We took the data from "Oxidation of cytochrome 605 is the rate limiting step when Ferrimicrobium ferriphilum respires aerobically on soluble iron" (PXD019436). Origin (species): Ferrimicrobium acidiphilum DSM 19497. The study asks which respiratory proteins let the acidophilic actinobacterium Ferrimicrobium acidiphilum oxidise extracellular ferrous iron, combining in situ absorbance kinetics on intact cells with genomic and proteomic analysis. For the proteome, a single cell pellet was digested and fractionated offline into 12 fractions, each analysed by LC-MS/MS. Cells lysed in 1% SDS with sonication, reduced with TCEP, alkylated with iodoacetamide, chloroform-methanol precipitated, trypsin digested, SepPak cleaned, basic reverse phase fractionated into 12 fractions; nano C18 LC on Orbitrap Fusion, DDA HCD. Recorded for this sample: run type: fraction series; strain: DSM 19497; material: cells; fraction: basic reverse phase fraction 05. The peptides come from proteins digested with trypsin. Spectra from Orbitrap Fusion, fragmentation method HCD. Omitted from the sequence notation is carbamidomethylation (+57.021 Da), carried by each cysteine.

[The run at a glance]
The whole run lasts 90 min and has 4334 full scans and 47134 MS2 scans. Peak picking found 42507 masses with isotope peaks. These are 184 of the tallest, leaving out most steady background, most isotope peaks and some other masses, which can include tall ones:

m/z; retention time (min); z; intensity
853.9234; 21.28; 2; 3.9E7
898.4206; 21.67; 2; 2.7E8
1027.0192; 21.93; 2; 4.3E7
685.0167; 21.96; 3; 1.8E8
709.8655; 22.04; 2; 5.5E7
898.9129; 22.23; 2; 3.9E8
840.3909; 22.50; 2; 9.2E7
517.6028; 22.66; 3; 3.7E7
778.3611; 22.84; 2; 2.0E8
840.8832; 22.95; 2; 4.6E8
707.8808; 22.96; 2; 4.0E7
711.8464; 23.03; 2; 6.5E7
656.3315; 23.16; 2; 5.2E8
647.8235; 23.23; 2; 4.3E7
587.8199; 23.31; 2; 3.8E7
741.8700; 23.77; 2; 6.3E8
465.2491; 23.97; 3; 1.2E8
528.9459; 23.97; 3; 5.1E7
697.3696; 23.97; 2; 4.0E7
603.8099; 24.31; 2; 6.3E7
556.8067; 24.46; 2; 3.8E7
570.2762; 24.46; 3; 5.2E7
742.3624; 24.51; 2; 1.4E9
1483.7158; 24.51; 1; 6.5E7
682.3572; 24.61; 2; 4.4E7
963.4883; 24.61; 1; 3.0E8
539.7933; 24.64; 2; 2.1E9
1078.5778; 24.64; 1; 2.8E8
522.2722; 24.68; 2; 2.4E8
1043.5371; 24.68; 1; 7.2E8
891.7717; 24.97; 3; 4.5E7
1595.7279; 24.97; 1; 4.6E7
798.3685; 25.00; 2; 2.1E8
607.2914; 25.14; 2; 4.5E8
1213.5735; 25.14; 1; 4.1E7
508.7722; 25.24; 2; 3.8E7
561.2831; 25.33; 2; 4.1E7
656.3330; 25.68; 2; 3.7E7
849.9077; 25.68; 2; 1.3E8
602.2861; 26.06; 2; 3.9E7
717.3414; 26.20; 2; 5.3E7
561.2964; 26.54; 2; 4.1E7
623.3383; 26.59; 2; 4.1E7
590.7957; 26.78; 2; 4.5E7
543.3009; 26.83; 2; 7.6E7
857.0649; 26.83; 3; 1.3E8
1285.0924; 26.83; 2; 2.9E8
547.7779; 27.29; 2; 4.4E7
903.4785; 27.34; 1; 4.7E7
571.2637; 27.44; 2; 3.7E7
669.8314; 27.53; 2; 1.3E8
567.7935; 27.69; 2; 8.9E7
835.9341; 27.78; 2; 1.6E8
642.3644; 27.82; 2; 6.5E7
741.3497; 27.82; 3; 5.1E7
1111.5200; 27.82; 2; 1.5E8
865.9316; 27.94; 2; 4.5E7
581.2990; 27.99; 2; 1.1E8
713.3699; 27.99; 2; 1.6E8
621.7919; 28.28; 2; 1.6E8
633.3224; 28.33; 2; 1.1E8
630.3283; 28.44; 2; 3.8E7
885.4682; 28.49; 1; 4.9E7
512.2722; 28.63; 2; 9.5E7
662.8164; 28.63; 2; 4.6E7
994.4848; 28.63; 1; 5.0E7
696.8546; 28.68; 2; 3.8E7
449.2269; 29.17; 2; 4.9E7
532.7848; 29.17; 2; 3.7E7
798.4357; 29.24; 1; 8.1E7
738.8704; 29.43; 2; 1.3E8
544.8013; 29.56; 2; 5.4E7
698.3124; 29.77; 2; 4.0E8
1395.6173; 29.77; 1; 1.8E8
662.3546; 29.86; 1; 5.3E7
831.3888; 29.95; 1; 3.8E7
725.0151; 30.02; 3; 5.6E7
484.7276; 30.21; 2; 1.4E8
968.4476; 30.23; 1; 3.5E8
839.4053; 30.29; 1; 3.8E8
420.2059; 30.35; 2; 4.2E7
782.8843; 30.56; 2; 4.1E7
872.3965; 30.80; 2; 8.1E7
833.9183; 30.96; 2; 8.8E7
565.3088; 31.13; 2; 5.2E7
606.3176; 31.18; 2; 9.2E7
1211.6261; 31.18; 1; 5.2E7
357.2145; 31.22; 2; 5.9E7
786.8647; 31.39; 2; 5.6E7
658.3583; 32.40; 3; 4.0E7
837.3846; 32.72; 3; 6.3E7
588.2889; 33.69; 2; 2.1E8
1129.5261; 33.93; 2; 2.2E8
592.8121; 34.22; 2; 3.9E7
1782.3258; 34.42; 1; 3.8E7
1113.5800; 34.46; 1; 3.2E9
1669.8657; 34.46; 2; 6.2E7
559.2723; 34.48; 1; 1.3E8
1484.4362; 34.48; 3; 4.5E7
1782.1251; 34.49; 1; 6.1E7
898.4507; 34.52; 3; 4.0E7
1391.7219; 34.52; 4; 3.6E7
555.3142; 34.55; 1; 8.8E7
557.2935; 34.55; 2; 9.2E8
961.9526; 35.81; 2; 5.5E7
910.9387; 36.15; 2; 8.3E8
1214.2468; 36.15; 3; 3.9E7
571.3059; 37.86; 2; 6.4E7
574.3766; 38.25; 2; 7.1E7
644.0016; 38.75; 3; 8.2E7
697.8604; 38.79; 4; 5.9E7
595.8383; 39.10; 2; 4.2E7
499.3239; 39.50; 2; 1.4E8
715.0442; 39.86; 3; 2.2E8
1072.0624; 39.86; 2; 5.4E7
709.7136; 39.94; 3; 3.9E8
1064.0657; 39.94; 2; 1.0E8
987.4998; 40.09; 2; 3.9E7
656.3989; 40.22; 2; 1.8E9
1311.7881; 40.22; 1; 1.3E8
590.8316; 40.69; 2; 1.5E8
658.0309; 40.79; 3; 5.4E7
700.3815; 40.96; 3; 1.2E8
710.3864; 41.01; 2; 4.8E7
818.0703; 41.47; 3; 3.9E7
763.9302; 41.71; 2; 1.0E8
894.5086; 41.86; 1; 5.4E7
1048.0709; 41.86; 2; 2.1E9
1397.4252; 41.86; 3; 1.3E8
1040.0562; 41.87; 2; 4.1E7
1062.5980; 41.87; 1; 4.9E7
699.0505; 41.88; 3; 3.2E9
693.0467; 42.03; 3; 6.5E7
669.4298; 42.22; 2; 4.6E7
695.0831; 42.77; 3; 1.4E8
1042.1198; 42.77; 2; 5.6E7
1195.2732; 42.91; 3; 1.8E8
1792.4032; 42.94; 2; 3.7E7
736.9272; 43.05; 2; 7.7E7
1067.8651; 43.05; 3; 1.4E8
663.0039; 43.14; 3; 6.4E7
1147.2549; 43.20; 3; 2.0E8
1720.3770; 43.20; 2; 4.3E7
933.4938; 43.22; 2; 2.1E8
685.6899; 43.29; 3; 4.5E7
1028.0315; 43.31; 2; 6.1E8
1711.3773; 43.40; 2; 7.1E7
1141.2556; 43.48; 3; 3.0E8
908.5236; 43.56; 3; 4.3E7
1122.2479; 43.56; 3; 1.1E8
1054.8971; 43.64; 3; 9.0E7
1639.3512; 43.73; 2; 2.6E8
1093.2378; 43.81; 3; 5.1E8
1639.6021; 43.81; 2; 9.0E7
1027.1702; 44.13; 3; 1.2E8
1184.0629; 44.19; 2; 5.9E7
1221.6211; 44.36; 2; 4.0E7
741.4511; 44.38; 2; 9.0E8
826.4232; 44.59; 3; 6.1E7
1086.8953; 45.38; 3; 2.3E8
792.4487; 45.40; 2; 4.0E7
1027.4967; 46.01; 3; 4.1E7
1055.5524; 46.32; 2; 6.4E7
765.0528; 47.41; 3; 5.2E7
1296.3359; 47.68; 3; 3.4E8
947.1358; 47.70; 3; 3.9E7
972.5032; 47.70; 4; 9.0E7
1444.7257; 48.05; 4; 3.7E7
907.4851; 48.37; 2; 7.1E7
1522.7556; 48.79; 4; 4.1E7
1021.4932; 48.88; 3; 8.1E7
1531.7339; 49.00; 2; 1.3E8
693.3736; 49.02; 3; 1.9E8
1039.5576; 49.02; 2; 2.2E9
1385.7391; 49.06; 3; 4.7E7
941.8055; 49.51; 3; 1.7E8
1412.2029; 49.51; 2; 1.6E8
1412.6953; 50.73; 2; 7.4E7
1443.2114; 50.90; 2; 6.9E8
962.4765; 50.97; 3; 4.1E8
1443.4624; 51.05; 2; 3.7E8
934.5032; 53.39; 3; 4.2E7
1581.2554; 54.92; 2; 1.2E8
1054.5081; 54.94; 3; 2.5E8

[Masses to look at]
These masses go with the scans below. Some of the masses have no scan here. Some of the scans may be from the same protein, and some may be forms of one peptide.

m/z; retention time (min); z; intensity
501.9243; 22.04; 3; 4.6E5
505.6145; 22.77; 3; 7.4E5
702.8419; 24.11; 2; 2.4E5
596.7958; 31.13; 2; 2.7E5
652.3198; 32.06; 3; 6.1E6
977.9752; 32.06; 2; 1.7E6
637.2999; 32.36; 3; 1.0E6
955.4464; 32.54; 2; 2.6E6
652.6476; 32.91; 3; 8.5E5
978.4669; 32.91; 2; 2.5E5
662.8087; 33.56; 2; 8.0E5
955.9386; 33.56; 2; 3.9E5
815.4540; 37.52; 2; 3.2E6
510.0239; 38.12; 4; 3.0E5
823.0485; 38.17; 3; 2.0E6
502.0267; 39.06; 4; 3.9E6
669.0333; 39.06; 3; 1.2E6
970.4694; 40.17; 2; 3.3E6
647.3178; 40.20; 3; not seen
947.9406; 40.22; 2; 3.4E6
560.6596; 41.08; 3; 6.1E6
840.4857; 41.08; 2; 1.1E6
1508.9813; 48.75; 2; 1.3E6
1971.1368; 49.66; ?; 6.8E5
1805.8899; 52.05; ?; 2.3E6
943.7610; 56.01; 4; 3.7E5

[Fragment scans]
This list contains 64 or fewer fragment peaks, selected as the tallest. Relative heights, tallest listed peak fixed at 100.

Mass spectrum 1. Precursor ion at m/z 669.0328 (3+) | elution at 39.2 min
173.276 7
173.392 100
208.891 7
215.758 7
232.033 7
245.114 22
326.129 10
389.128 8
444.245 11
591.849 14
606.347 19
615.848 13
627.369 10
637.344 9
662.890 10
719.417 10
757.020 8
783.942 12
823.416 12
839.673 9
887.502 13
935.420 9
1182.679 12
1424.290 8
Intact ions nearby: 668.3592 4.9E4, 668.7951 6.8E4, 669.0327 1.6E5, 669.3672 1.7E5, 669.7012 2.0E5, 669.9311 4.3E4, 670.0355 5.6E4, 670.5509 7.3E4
Explained peaks:
326.129: b3
444.245: y6 2+
591.849: y9 2+
606.347: y15 3+
627.369: y10 2+
637.344: y4
662.890: y11 2+
719.417: y12 2+
783.942: y13 2+
823.416: b8
887.502: y6
1182.679: y9
Shortlist:
1) MGHIELAAPVVHIWYLR (99%)

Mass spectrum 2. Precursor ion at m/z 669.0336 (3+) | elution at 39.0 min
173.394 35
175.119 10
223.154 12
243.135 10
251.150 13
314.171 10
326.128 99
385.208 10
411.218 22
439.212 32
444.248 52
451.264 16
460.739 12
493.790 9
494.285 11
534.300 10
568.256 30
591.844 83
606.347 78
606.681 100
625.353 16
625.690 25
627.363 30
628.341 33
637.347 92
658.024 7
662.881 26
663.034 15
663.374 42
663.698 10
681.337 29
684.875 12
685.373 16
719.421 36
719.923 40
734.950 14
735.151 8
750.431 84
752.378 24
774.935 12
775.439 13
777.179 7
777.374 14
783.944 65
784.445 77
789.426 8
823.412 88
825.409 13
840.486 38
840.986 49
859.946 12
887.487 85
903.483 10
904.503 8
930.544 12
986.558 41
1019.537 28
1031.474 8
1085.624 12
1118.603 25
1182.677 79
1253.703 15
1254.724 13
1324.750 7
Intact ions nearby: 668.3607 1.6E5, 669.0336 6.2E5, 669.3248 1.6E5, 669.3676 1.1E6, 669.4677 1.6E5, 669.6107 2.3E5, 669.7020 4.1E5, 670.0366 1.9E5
The same precursor as scan 1 and at about the same time. The peaks in common include that scan's y6 2+, y9, y9 2+, y10 2+, y11 2+, y12 2+, y13 2+ and y15 3+.
Explained peaks:
175.119: y1
223.154: int HI-CO
243.135: int IE
251.150: int HI
314.171: int ELA
326.128: b3
385.208: int ELAA
411.218: a4
439.212: b4
444.248: y6 2+
451.264: y3
460.739: b9 2+
568.256: b5
591.844: y9 2+
606.347: y15 3+
606.681: y15 3+ isotope
625.353: y16 3+
625.690: y16 3+ isotope
627.363: y10 2+
628.341: b12 2+
637.347: y4
662.881: y11 2+
663.034: precursor-H2O 3+
681.337: b6
684.875: b13 2+
685.373: b13 2+ isotope
719.421: y12 2+
719.923: y12 2+ isotope
750.431: y5
752.378: b7
774.935: y13-H2O 2+
775.439: y13-H2O 2+ isotope
783.944: y13 2+
784.445: y13 2+ isotope
823.412: b8
840.486: y14 2+
840.986: y14 2+ isotope
887.487: y6
986.558: y7
1019.537: b10
1085.624: y8
1118.603: b11
1182.677: y9
1253.703: y10
1324.750: y11
Shortlist:
1) MGHIELAAPVVHIWYLR (99%)

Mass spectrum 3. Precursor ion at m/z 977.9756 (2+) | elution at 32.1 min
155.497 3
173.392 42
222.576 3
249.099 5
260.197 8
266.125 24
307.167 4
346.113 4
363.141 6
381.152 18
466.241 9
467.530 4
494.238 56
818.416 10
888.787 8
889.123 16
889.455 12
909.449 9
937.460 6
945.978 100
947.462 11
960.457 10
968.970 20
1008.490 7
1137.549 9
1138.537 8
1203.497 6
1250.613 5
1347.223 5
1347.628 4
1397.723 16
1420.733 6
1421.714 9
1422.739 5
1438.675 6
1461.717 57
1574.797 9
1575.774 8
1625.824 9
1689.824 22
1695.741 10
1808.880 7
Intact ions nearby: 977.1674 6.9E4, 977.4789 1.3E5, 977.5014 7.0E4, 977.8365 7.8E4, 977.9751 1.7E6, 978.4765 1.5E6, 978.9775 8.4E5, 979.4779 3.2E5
Explained peaks:
249.099: b2-NH3
260.197: y2
266.125: b2
363.141: b3-H2O
381.152: b3
466.241: a4
494.238: b4
818.416: b7
909.449: y15 2+
945.978: precursor-CH4SO 2+
947.462: b8
968.970: precursor-H2O 2+
1008.490: y8
1250.613: y10
1347.628: y11-NH3
1397.723: y12-CH4SO
1461.717: y12
1574.797: y13
1625.824: y14-CH4SO
1689.824: y14
1695.741: b14
Shortlist:
1) HQDLPNLETEM[Oxidation]LEEIK (99%)

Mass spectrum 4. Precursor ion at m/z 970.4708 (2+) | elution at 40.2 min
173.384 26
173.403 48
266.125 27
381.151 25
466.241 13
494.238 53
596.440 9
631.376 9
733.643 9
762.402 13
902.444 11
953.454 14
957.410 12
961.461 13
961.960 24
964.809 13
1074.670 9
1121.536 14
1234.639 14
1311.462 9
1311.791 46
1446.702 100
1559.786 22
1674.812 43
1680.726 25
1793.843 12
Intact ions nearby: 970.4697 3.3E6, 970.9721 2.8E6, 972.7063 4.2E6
Against scan 3, this peptide measures about 15.01 Da lighter. Shared peaks include that scan's b2, b3 and b4. Shifted by that mass: that scan's b14 to 1680.726, y12 to 1446.702, y13 to 1559.786, y14 to 1674.812.
Explained peaks:
266.125: b2
381.151: b3
466.241: a4
494.238: b4
631.376: y5
762.402: y6
961.461: precursor-H2O 2+
961.960: precursor-NH3 2+
1121.536: y9
1234.639: y10
1446.702: y12
1559.786: y13
1674.812: y14
1680.726: b14
1793.843: b15
Shortlist:
1) HQDLPN[Deamidated]LETEMLEEIK (95%)

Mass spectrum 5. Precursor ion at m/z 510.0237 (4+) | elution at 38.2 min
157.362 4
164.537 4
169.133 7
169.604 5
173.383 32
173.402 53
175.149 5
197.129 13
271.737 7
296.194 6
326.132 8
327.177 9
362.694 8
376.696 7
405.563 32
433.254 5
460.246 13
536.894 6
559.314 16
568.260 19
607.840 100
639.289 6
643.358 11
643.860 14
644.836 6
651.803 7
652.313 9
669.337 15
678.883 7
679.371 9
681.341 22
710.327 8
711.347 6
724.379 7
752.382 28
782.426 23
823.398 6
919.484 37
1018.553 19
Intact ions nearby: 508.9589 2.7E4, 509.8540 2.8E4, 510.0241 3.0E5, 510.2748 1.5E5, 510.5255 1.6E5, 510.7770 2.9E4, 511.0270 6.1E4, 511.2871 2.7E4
Compared with scan 2, the neutral mass is about 31.99 Da heavier. Recurring here: scan 2's b3, b5, b6 and b7. Shifted by that mass, divided by the ion's charge: that scan's y4 to 669.337, y5 to 782.426, y6 to 919.484, y6 2+ to 460.246, y7 to 1018.553.
Explained peaks:
169.133: int PV-CO
197.129: int PV
326.132: b3
376.696: b7 2+
405.563: y9 3+
460.246: y6 2+
559.314: y8 2+
568.260: b5
607.840: y9 2+
643.358: y10 2+
643.860: y10 2+ isotope
652.313: y4-NH3
669.337: y4
678.883: y11 2+
681.341: b6
752.382: b7
782.426: y5
919.484: y6
1018.553: y7
Shortlist:
1) MGHIELAAPVVHIW[Dioxidation]YLR (85%)
2) anything else (15%)

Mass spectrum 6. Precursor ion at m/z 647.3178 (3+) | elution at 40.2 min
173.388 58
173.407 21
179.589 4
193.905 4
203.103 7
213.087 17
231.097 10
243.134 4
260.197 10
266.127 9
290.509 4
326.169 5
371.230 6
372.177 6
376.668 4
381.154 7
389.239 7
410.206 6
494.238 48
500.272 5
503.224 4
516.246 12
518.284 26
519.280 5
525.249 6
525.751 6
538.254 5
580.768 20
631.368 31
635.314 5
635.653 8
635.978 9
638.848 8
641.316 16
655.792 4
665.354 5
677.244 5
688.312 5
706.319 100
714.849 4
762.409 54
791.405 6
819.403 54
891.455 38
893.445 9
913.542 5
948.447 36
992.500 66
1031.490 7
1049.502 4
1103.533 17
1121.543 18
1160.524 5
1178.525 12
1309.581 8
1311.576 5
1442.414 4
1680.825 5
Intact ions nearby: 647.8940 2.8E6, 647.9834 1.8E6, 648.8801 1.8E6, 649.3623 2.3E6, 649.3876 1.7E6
The same neutral mass as scan 4, at another charge and at about the same time. Shared peaks include that scan's b2, b3, b4, y5, y6 and y9.
Explained peaks:
203.103: int ET-CO
213.087: int PN[Deamidated]
231.097: int ET
243.134: int LE
260.197: y2
266.127: b2
326.169: int DLP
371.230: y3-H2O
372.177: int LEE
381.154: b3
389.239: y3
410.206: b7 2+
494.238: b4
500.272: y4-H2O
516.246: b9-H2O 2+
518.284: y4
525.249: b9 2+
525.751: b9 2+ isotope
580.768: b10-H2O 2+
631.368: y5
641.316: precursor-H2O 3+
688.312: b6-H2O
706.319: b6
714.849: y12-H2O 2+
762.409: y6
791.405: a7
819.403: b7
891.455: y7
948.447: b8
992.500: y8
1031.490: b9-H2O
1049.502: b9
1103.533: y9-H2O
1121.543: y9
1160.524: b10-H2O
1309.581: b11
Shortlist:
1) HQDLPN[Deamidated]LETEMLEEIK (95%)

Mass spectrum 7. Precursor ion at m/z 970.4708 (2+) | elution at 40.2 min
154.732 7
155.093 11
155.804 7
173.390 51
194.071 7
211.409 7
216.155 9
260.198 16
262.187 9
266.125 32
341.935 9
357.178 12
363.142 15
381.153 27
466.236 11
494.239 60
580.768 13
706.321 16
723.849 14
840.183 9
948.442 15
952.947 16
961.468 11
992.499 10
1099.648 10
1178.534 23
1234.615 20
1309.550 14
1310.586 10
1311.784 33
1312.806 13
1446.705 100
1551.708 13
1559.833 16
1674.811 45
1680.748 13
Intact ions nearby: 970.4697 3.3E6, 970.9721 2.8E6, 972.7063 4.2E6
Same precursor as scan 4 and at about the same time. The peaks in common include scan 4's b2, b3, b4, b14, y10, y12 and y14.
Explained peaks:
260.198: y2
266.125: b2
357.178: int QDL
363.142: b3-H2O
381.153: b3
494.239: b4
580.768: b10-H2O 2+
706.321: b6
723.849: y12 2+
948.442: b8
961.468: precursor-H2O 2+
992.499: y8
1178.534: b10
1234.615: y10
1309.550: b11
1446.705: y12
1551.708: b13
1674.811: y14
1680.748: b14
Shortlist:
1) HQDLPN[Deamidated]LETEMLEEIK (99%)

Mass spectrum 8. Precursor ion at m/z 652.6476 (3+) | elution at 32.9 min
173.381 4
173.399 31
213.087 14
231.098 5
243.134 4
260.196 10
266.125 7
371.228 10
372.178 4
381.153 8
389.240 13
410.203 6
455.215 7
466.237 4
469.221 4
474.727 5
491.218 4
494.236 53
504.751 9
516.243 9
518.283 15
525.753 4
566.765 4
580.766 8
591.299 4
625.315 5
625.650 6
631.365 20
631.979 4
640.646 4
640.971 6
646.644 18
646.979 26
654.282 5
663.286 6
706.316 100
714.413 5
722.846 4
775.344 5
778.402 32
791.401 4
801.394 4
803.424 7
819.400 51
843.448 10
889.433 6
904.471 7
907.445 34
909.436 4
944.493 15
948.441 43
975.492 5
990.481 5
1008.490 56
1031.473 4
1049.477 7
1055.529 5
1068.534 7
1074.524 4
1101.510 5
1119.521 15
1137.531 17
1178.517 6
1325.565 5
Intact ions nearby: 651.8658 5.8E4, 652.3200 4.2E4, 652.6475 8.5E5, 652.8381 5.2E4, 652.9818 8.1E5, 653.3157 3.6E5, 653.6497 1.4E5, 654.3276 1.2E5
Relative to scan 3, the neutral mass is about 0.98 Da heavier. The peaks in common include that scan's b2, b3, b4, y2 and y8. Moved by the same mass: that scan's b7 to 819.400, b8 to 948.441.
Explained peaks:
213.087: int PN[Deamidated]
231.098: int ET
243.134: int LE
260.196: y2
266.125: b2
371.228: y3-H2O
372.178: int LEE
381.153: b3
389.240: y3
410.203: b7 2+
455.215: int PN[Deamidated]LE
474.727: b8 2+
491.218: int TEM[Oxidation]L
494.236: b4
504.751: y8 2+
516.243: b9-H2O 2+
518.283: y4
580.766: b10-H2O 2+
631.365: y5
646.644: precursor-H2O 3+
646.979: precursor-NH3 3+
654.282: b11-H2O 2+
663.286: b11 2+
706.316: b6
722.846: y12-H2O 2+
775.344: b13-H2O 2+
778.402: y6
791.401: a7
801.394: b7-H2O
819.400: b7
843.448: y7-CH4SO
889.433: y7-H2O
907.445: y7
944.493: y8-CH4SO
948.441: b8
990.481: y8-H2O
1008.490: y8
1031.473: b9-H2O
1049.477: b9
1119.521: y9-H2O
1137.531: y9
1178.517: b10
1325.565: b11
Shortlist:
1) HQDLPN[Deamidated]LETEM[Oxidation]LEEIK (98%)

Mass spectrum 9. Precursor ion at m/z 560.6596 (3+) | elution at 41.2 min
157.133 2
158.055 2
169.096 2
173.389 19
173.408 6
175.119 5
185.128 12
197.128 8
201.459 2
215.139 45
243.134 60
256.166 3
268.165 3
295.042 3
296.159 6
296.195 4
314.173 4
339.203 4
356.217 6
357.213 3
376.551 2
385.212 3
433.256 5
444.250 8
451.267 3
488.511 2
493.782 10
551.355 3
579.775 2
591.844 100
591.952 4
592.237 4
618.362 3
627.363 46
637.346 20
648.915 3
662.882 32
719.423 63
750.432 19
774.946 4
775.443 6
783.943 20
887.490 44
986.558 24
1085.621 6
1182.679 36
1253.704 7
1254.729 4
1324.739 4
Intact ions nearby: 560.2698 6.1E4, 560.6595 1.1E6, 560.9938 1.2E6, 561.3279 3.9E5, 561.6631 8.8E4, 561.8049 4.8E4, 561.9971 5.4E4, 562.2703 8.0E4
Relative to scan 1, the neutral mass is about 325.12 Da lighter. Recurring here: that scan's y6, y6 2+, y9, y9 2+, y10 2+, y11 2+, y12 2+ and y13 2+.
Explained peaks:
157.133: int LA-CO
169.096: int AP
175.119: y1
185.128: int LA
197.128: int PV
215.139: a2
243.134: b2
256.166: int LAA
268.165: int APV
296.159: int ELA-H2O
296.195: int PVV
314.173: int ELA
339.203: int AAPV
356.217: b3
433.256: y3-H2O
444.250: y6 2+
451.267: y3
493.782: y7 2+
591.844: y9 2+
627.363: y10 2+
637.346: y4
662.882: y11 2+
719.423: y12 2+
750.432: y5
774.946: y13-H2O 2+
775.443: y13-H2O 2+ isotope
783.943: y13 2+
887.490: y6
986.558: y7
1085.621: y8
1182.679: y9
1253.704: y10
Shortlist:
1) IELAAPVVHIWYLR (99%)

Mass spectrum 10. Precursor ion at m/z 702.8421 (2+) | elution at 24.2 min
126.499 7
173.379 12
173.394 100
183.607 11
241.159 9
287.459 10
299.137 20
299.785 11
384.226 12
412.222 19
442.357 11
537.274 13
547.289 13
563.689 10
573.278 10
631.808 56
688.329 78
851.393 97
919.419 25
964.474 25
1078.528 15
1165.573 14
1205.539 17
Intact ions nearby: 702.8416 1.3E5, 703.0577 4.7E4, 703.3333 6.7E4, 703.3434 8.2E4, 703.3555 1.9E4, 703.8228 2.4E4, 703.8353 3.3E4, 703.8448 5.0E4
Explained peaks:
299.137: int PSN
412.222: int PSNI
537.274: b6-NH3
631.808: y11 2+
688.329: y6
851.393: y7
964.474: y8
1078.528: y9
Shortlist:
1) AAPSNIYPTADER (90%)

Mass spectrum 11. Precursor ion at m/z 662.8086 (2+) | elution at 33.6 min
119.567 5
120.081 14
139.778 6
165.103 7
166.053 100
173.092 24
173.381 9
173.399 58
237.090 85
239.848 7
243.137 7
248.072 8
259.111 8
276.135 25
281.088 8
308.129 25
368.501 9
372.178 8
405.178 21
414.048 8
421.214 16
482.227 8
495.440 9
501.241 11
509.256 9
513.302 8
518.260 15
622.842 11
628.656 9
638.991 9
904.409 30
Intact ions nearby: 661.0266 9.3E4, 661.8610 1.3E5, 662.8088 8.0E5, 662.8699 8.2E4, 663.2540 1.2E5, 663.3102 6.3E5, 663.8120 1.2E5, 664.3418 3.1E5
Explained peaks:
120.081: imm(F)
166.053: y1
173.092: y2-CH4SO
237.090: y2
259.111: b2-NH3
276.135: b2
308.129: y3
372.178: int ELE
405.178: b3
421.214: y4
501.241: b4-NH3
518.260: b4
904.409: b7
Shortlist:
1) FQELEEQLAAM[Oxidation] (99%)

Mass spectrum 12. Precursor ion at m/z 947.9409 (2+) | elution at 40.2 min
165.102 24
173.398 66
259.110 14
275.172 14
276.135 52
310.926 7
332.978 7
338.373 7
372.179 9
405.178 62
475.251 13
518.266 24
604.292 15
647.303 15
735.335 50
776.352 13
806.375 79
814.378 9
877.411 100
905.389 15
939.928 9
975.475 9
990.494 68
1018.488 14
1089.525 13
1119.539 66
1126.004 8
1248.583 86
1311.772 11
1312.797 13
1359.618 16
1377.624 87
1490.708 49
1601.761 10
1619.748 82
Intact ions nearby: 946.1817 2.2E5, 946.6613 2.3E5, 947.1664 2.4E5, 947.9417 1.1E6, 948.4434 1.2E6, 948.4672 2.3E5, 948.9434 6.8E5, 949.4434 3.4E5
Compared with scan 11, the neutral mass is about 570.26 Da heavier. The peaks in common include scan 11's b2, b3 and b4.
Explained peaks:
259.110: b2-NH3
275.172: y3
276.135: b2
372.179: int ELE
405.178: b3
475.251: y5
518.266: b4
604.292: y6
647.303: b5
735.335: y7
776.352: b6
806.375: y8
877.411: y9
905.389: b7
990.494: y10
1018.488: b8
1089.525: b9
1119.539: y11
1248.583: y12
1359.618: y13-H2O
1377.624: y13
1490.708: y14
1601.761: y15-H2O
1619.748: y15
Shortlist:
1) FQELEEQ[Deamidated]LAAMEAEGAK (99%)

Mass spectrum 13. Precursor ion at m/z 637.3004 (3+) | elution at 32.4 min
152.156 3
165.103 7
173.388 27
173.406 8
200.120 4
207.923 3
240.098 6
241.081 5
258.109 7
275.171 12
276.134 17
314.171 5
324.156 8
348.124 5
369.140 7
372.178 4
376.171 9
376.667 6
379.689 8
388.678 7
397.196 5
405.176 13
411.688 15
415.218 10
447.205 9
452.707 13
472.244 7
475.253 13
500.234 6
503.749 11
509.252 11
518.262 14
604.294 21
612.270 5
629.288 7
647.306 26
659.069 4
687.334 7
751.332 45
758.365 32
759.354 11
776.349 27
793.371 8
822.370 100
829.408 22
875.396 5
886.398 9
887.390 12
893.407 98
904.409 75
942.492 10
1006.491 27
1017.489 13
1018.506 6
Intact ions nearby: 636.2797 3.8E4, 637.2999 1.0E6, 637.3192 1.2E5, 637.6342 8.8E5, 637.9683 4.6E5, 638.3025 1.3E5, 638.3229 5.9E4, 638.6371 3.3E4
Against scan 11, this peptide measures about 585.28 Da heavier. Recurring here: that scan's b2, b3, b4 and b7. Moved by the same mass: scan 11's y1 to 751.332 (y7 here), y2 to 822.370 (y8 here), y3 to 893.407 (y9 here), y4 to 1006.491 (y10 here).
Explained peaks:
240.098: int QE-H2O
258.109: int QE
275.171: y3
276.134: b2
348.124: int AM[Oxidation]E
372.178: int ELE
376.171: y7 2+
379.689: y8-CH4SO 2+
405.176: b3
411.688: y8 2+
447.205: y9 2+
475.253: y5
500.234: int QELE
503.749: y10 2+
518.262: b4
604.294: y6
647.306: b5
687.334: y7-CH4SO
751.332: y7
776.349: b6
822.370: y8
829.408: y9-CH4SO
875.396: y9-H2O
886.398: b7-H2O
893.407: y9
904.409: b7
942.492: y10-CH4SO
1006.491: y10
1017.489: b8
Shortlist:
1) FQELEEQLAAM[Oxidation]EAEGAK (99%)

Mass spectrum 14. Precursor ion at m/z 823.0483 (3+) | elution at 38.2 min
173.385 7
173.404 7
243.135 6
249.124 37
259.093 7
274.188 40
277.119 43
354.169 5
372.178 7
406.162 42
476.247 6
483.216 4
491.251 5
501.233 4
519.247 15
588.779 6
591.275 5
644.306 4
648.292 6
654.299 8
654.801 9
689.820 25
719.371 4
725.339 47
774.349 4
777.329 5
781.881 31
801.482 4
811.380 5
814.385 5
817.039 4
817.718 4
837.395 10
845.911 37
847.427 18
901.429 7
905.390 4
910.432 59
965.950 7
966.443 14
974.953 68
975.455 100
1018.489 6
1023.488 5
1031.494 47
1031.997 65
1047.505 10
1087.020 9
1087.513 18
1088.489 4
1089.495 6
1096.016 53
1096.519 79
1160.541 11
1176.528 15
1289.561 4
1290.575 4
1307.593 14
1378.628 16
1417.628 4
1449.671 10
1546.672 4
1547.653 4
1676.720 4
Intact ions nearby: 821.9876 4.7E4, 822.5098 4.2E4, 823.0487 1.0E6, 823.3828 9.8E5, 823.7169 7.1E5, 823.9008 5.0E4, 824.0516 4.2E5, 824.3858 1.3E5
Against scan 12, this peptide measures about 572.26 Da heavier. Shared peaks include scan 12's b7. Shifted by that mass: that scan's y3 to 847.427 (y8 here), y5 to 1047.505 (y10 here), y7 to 1307.593 (y12 here), y8 to 1378.628 (y13 here), y9 to 1449.671 (y14 here).
Explained peaks:
243.135: int EL
249.124: a2
259.093: int Q[Deamidated]E
274.188: y2
277.119: b2
354.169: int Q[Deamidated]EL-H2O
372.178: int Q[Deamidated]EL
406.162: b3
476.247: y4
491.251: a4
501.233: b4-H2O
519.247: b4
588.779: y11 2+
591.275: y5
648.292: b5
654.299: y12 2+
654.801: y12 2+ isotope
689.820: y13 2+
719.371: y6
725.339: y14 2+
777.329: b6
781.881: y15 2+
817.039: precursor-H2O 3+
837.395: y16-NH3 2+
845.911: y16 2+
847.427: y8
901.429: y17-H2O 2+
905.390: b7
910.432: y17 2+
965.950: y18-H2O 2+
966.443: y18-NH3 2+
974.953: y18 2+
975.455: y18 2+ isotope
1031.494: y19 2+
1031.997: y19 2+ isotope
1047.505: y10
1087.020: y20-H2O 2+
1087.513: y20-NH3 2+
1096.016: y20 2+
1096.519: y20 2+ isotope
1160.541: b10
1290.575: y12-NH3
1307.593: y12
1378.628: y13
1449.671: y14
Shortlist:
1) FQ[Deamidated]ELEEQLAAMEAEGAKDSDVR (98%)

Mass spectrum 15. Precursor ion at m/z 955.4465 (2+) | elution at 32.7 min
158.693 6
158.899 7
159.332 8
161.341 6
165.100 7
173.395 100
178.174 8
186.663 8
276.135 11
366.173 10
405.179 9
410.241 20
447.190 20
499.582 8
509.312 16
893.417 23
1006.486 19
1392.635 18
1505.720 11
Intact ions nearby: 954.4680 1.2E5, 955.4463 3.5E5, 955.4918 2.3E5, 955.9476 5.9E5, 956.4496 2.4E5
Same neutral mass as scan 13, at another charge and at about the same time. Recurring here: scan 13's b2, b3, y9 and y10.
Explained peaks:
276.135: b2
405.179: b3
893.417: y9
1006.486: y10
1392.635: y13
1505.720: y14
Shortlist:
1) FQELEEQLAAM[Oxidation]EAEGAK (90%)

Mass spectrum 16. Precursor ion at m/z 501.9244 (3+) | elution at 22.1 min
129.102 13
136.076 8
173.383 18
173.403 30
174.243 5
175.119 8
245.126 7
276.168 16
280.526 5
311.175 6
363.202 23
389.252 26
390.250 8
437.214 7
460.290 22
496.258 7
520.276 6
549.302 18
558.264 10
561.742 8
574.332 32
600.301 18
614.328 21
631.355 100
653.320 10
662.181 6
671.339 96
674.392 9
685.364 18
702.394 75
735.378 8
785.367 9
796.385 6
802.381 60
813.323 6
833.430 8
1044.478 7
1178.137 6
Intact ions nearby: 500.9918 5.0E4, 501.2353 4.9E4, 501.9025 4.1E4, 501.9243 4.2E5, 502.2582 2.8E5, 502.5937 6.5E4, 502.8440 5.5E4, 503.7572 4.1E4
Explained peaks:
175.119: y1
276.168: y2
389.252: y3
437.214: b8 2+
460.290: y4
558.264: b11 2+
574.332: y5
600.301: b5
614.328: y6-NH3
631.355: y6
671.339: b6
685.364: y7-NH3
702.394: y7
802.381: b7
833.430: y8
1044.478: b10
Shortlist:
1) KQVEDAMAGNAITR (99%)

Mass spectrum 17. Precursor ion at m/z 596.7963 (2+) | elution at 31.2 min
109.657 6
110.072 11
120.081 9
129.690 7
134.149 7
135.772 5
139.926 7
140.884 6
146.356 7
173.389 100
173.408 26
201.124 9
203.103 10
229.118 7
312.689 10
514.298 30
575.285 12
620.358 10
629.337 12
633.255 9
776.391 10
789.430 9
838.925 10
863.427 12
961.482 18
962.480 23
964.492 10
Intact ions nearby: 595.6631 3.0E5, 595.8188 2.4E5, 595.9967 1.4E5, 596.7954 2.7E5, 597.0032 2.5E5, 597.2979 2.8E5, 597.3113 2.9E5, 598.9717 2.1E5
Explained peaks:
120.081: imm(F)
201.124: a2
229.118: b2
514.298: y4
629.337: y5
776.391: y6
863.427: y7
964.492: y8
Shortlist:
1) LDTSFDPEIR (99%)

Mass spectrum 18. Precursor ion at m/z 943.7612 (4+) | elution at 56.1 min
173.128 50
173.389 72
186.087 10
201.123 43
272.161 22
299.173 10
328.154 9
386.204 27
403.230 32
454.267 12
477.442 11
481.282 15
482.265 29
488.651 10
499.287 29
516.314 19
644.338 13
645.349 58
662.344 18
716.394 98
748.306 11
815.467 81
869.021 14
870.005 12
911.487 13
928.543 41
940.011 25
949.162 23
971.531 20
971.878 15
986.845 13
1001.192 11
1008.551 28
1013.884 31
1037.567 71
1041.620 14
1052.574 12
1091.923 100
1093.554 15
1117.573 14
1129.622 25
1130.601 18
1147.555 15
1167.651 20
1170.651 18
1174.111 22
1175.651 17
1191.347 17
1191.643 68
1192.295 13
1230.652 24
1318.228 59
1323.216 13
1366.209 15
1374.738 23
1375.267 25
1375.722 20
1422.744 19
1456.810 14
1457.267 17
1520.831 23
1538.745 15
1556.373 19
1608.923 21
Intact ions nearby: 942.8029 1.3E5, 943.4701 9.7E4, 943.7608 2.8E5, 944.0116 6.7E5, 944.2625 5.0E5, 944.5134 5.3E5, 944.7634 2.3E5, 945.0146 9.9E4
Explained peaks:
173.128: a2
186.087: int AN
201.123: b2
272.161: b3
299.173: int LAN
386.204: b4
403.230: y5
454.267: int EVKP
481.282: b5-H2O
482.265: b5-NH3
499.287: b5
516.314: y6
644.338: b6-H2O
645.349: y7
662.344: b6
716.394: y8
815.467: y9
869.021: y17 2+
928.543: y10
1013.884: y28 3+
1037.567: y29 3+
1041.620: y11
1091.923: y30 3+
1129.622: y31 3+
1170.651: y12
1175.651: y22 2+
1318.228: y25 2+
1366.209: b24 2+
1374.738: y26 2+
1422.744: b13
1608.923: y16
Shortlist:
1) SLANLYAQYLGQ[Deamidated]VFTHEVKPLEVEILVAELGAAGK (75%)
2) SLANLYAQ[Deamidated]YLGQVFTHEVKPLEVEILVAELGAAGK (15%)
The peaks do not settle the modification site.

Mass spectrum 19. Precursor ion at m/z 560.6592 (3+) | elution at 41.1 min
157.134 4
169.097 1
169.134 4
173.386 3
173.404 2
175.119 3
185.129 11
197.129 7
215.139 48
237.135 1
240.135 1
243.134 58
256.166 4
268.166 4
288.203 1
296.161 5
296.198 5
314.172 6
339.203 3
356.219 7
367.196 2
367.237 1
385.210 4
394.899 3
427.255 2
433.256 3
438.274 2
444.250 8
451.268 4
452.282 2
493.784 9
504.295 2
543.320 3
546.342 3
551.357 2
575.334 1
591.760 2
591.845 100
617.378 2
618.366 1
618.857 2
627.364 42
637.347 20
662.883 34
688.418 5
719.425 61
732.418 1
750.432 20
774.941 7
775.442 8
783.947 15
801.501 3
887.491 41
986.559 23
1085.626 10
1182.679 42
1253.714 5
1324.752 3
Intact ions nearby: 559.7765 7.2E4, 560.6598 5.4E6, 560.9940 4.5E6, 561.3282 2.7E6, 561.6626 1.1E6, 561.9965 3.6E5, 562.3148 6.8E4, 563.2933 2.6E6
The same precursor as scan 9 and at about the same time. Shared peaks include scan 9's y8, y9, y9 2+, y10, y10 2+, y11 2+, y12 2+ and y13 2+.
Explained peaks:
157.134: int LA-CO
169.097: int AP
169.134: int PV-CO
175.119: y1
185.129: int LA
197.129: int PV
215.139: a2
237.135: int VH
240.135: int AAP
243.134: b2
256.166: int LAA
268.166: int APV
288.203: y2
296.161: int ELA-H2O
296.198: int PVV
314.172: int ELA
339.203: int AAPV
356.219: b3
367.237: int APVV
385.210: int ELAA
427.255: b4
433.256: y3-H2O
444.250: y6 2+
451.268: y3
493.784: y7 2+
543.320: y8 2+
546.342: int PVVHI
591.845: y9 2+
627.364: y10 2+
637.347: y4
662.883: y11 2+
719.425: y12 2+
732.418: int PVVHIW
750.432: y5
774.941: y13-H2O 2+
775.442: y13-H2O 2+ isotope
783.947: y13 2+
887.491: y6
986.559: y7
1085.626: y8
1182.679: y9
1253.714: y10
1324.752: y11
Shortlist:
1) IELAAPVVHIWYLR (99%)

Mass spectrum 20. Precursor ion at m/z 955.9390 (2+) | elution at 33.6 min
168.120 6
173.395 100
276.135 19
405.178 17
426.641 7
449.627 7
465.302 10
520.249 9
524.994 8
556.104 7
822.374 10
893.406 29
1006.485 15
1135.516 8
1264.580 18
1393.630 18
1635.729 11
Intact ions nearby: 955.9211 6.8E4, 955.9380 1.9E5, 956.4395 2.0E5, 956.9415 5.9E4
Relative to scan 13, this peptide measures about 0.98 Da heavier. The peaks in common include that scan's b2, b3, y8, y9 and y10.
Explained peaks:
276.135: b2
405.178: b3
822.374: y8
893.406: y9
1006.485: y10
1135.516: y11
1264.580: y12
1393.630: y13
1635.729: y15
Shortlist:
1) FQELEEQ[Deamidated]LAAM[Oxidation]EAEGAK (98%)

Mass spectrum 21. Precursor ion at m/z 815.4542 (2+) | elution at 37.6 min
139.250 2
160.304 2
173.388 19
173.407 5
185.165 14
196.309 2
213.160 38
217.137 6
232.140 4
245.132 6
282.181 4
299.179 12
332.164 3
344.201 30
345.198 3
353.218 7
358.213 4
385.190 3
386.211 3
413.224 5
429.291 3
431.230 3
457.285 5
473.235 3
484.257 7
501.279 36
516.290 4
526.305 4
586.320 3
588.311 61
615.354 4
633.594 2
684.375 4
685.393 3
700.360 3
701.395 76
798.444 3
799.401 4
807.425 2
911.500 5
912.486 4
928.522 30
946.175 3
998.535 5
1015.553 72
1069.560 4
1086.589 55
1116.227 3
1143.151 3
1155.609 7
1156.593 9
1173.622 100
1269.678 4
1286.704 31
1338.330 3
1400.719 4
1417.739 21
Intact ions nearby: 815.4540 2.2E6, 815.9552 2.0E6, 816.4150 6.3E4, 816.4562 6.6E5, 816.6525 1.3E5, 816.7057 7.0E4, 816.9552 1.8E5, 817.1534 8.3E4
Explained peaks:
185.165: a2
213.160: b2
217.137: int LM-CO
232.140: y2
245.132: int LM
332.164: int MLS
344.201: b3
386.211: y4-H2O
429.291: a4
457.285: b4
501.279: y5
526.305: b5-H2O
588.311: y6
615.354: b6
684.375: b7-H2O
701.395: y7
799.401: b8-NH3
911.500: b9-H2O
912.486: b9-NH3
928.522: y9
998.535: y10-NH3
1015.553: y10
1069.560: y11-NH3
1086.589: y11
1155.609: y12-H2O
1156.593: y12-NH3
1173.622: y12
1269.678: y13-NH3
1286.704: y13
1400.719: y14-NH3
1417.739: y14
Shortlist:
1) VLMLSASNIISPATGR (99%)

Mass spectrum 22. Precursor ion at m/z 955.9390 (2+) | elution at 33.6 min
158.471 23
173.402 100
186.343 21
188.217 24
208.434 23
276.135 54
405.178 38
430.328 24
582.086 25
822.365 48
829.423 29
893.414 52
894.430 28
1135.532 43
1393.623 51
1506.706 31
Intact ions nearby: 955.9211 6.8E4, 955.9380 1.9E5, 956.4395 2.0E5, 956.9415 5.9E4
Same precursor as scan 20 and at about the same time. The peaks in common include scan 20's b2, b3, y8, y9, y11 and y13.
Explained peaks:
276.135: b2
405.178: b3
822.365: y8
893.414: y9
1135.532: y11
1393.623: y13
1506.706: y14
Shortlist:
1) FQELEEQ[Deamidated]LAAM[Oxidation]EAEGAK (90%)

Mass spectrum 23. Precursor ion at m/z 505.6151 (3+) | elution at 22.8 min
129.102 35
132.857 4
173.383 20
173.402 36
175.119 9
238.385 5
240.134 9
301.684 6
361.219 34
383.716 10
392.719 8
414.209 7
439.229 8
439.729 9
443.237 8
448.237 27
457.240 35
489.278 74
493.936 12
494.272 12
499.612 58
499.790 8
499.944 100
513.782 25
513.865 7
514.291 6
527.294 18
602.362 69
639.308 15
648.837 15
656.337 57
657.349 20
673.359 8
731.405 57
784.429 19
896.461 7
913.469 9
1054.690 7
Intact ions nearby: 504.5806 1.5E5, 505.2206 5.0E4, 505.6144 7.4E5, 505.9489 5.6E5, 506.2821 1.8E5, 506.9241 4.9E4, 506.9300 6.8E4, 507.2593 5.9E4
Explained peaks:
175.119: y1
301.684: y5 2+
361.219: y3
383.716: b6-H2O 2+
392.719: b6 2+
414.209: b3
448.237: b7-H2O 2+
457.240: b7 2+
489.278: y4
499.612: precursor-H2O 3+
499.944: precursor-NH3 3+
513.782: b8 2+
527.294: b4
602.362: y5
639.308: b5-NH3
656.337: b5
731.405: y6
784.429: b6
913.469: b7
Shortlist:
1) Q[Deamidated]RQLEKEIQSVR (55%)
2) QRQ[Deamidated]LEKEIQSVR (45%)
The peaks do not settle the modification site.

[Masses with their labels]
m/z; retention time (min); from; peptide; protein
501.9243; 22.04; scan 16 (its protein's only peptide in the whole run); KQVEDAMAGNAITR; EcoKI restriction-modification system protein HsdS (A0A0D8FWZ5) (rests on one peptide)
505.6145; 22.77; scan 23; Q[Deamidated]RQLEKEIQSVR (site uncertain); rpoC
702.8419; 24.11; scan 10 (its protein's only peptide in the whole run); AAPSNIYPTADER; bbsF1 (rests on one peptide)
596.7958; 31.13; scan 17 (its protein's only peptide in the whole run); LDTSFDPEIR; DSBA-like thioredoxin domain protein (A0A0D8FYF6) (rests on one peptide)
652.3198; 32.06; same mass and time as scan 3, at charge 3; HQDLPNLETEM[Oxidation]LEEIK; rpoC
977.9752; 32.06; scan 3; HQDLPNLETEM[Oxidation]LEEIK; rpoC
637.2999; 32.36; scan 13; FQELEEQLAAM[Oxidation]EAEGAK; rpoC
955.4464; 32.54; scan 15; FQELEEQLAAM[Oxidation]EAEGAK; rpoC
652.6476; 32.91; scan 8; HQDLPN[Deamidated]LETEM[Oxidation]LEEIK; rpoC
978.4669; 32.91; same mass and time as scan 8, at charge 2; HQDLPN[Deamidated]LETEM[Oxidation]LEEIK; rpoC
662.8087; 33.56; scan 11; FQELEEQLAAM[Oxidation]; rpoC
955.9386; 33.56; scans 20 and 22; FQELEEQ[Deamidated]LAAM[Oxidation]EAEGAK; rpoC
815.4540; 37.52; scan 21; VLMLSASNIISPATGR; rpoC
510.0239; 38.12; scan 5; MGHIELAAPVVHIW[Dioxidation]YLR; rpoC
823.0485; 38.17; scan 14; FQ[Deamidated]ELEEQLAAMEAEGAKDSDVR; rpoC
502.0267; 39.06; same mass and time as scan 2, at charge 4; MGHIELAAPVVHIWYLR; rpoC
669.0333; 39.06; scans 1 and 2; MGHIELAAPVVHIWYLR; rpoC
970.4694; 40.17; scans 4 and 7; HQDLPN[Deamidated]LETEMLEEIK; rpoC
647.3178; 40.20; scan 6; HQDLPN[Deamidated]LETEMLEEIK; rpoC
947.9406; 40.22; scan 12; FQELEEQ[Deamidated]LAAMEAEGAK; rpoC
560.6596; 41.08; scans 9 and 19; IELAAPVVHIWYLR; rpoC
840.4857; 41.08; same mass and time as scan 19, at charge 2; IELAAPVVHIWYLR; rpoC
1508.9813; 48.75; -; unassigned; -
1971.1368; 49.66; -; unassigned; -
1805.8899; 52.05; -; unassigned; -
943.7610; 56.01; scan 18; SLANLYAQYLGQ[Deamidated]VFTHEVKPLEVEILVAELGAAGK (site uncertain); prcA2

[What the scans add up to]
- Scans 1, 2, 3, 4, 5, 6, 7, 8, 9, 11, 12, 13, 14, 15, 19, 20, 21, 22 and 23: 8 peptides of DNA-directed RNA polymerase subunit beta' (rpoC, A0A0D8FX28). These scans cover residues 92-108, 152-167, 181-202, 205-216 and 576-591 of its 1281 residues.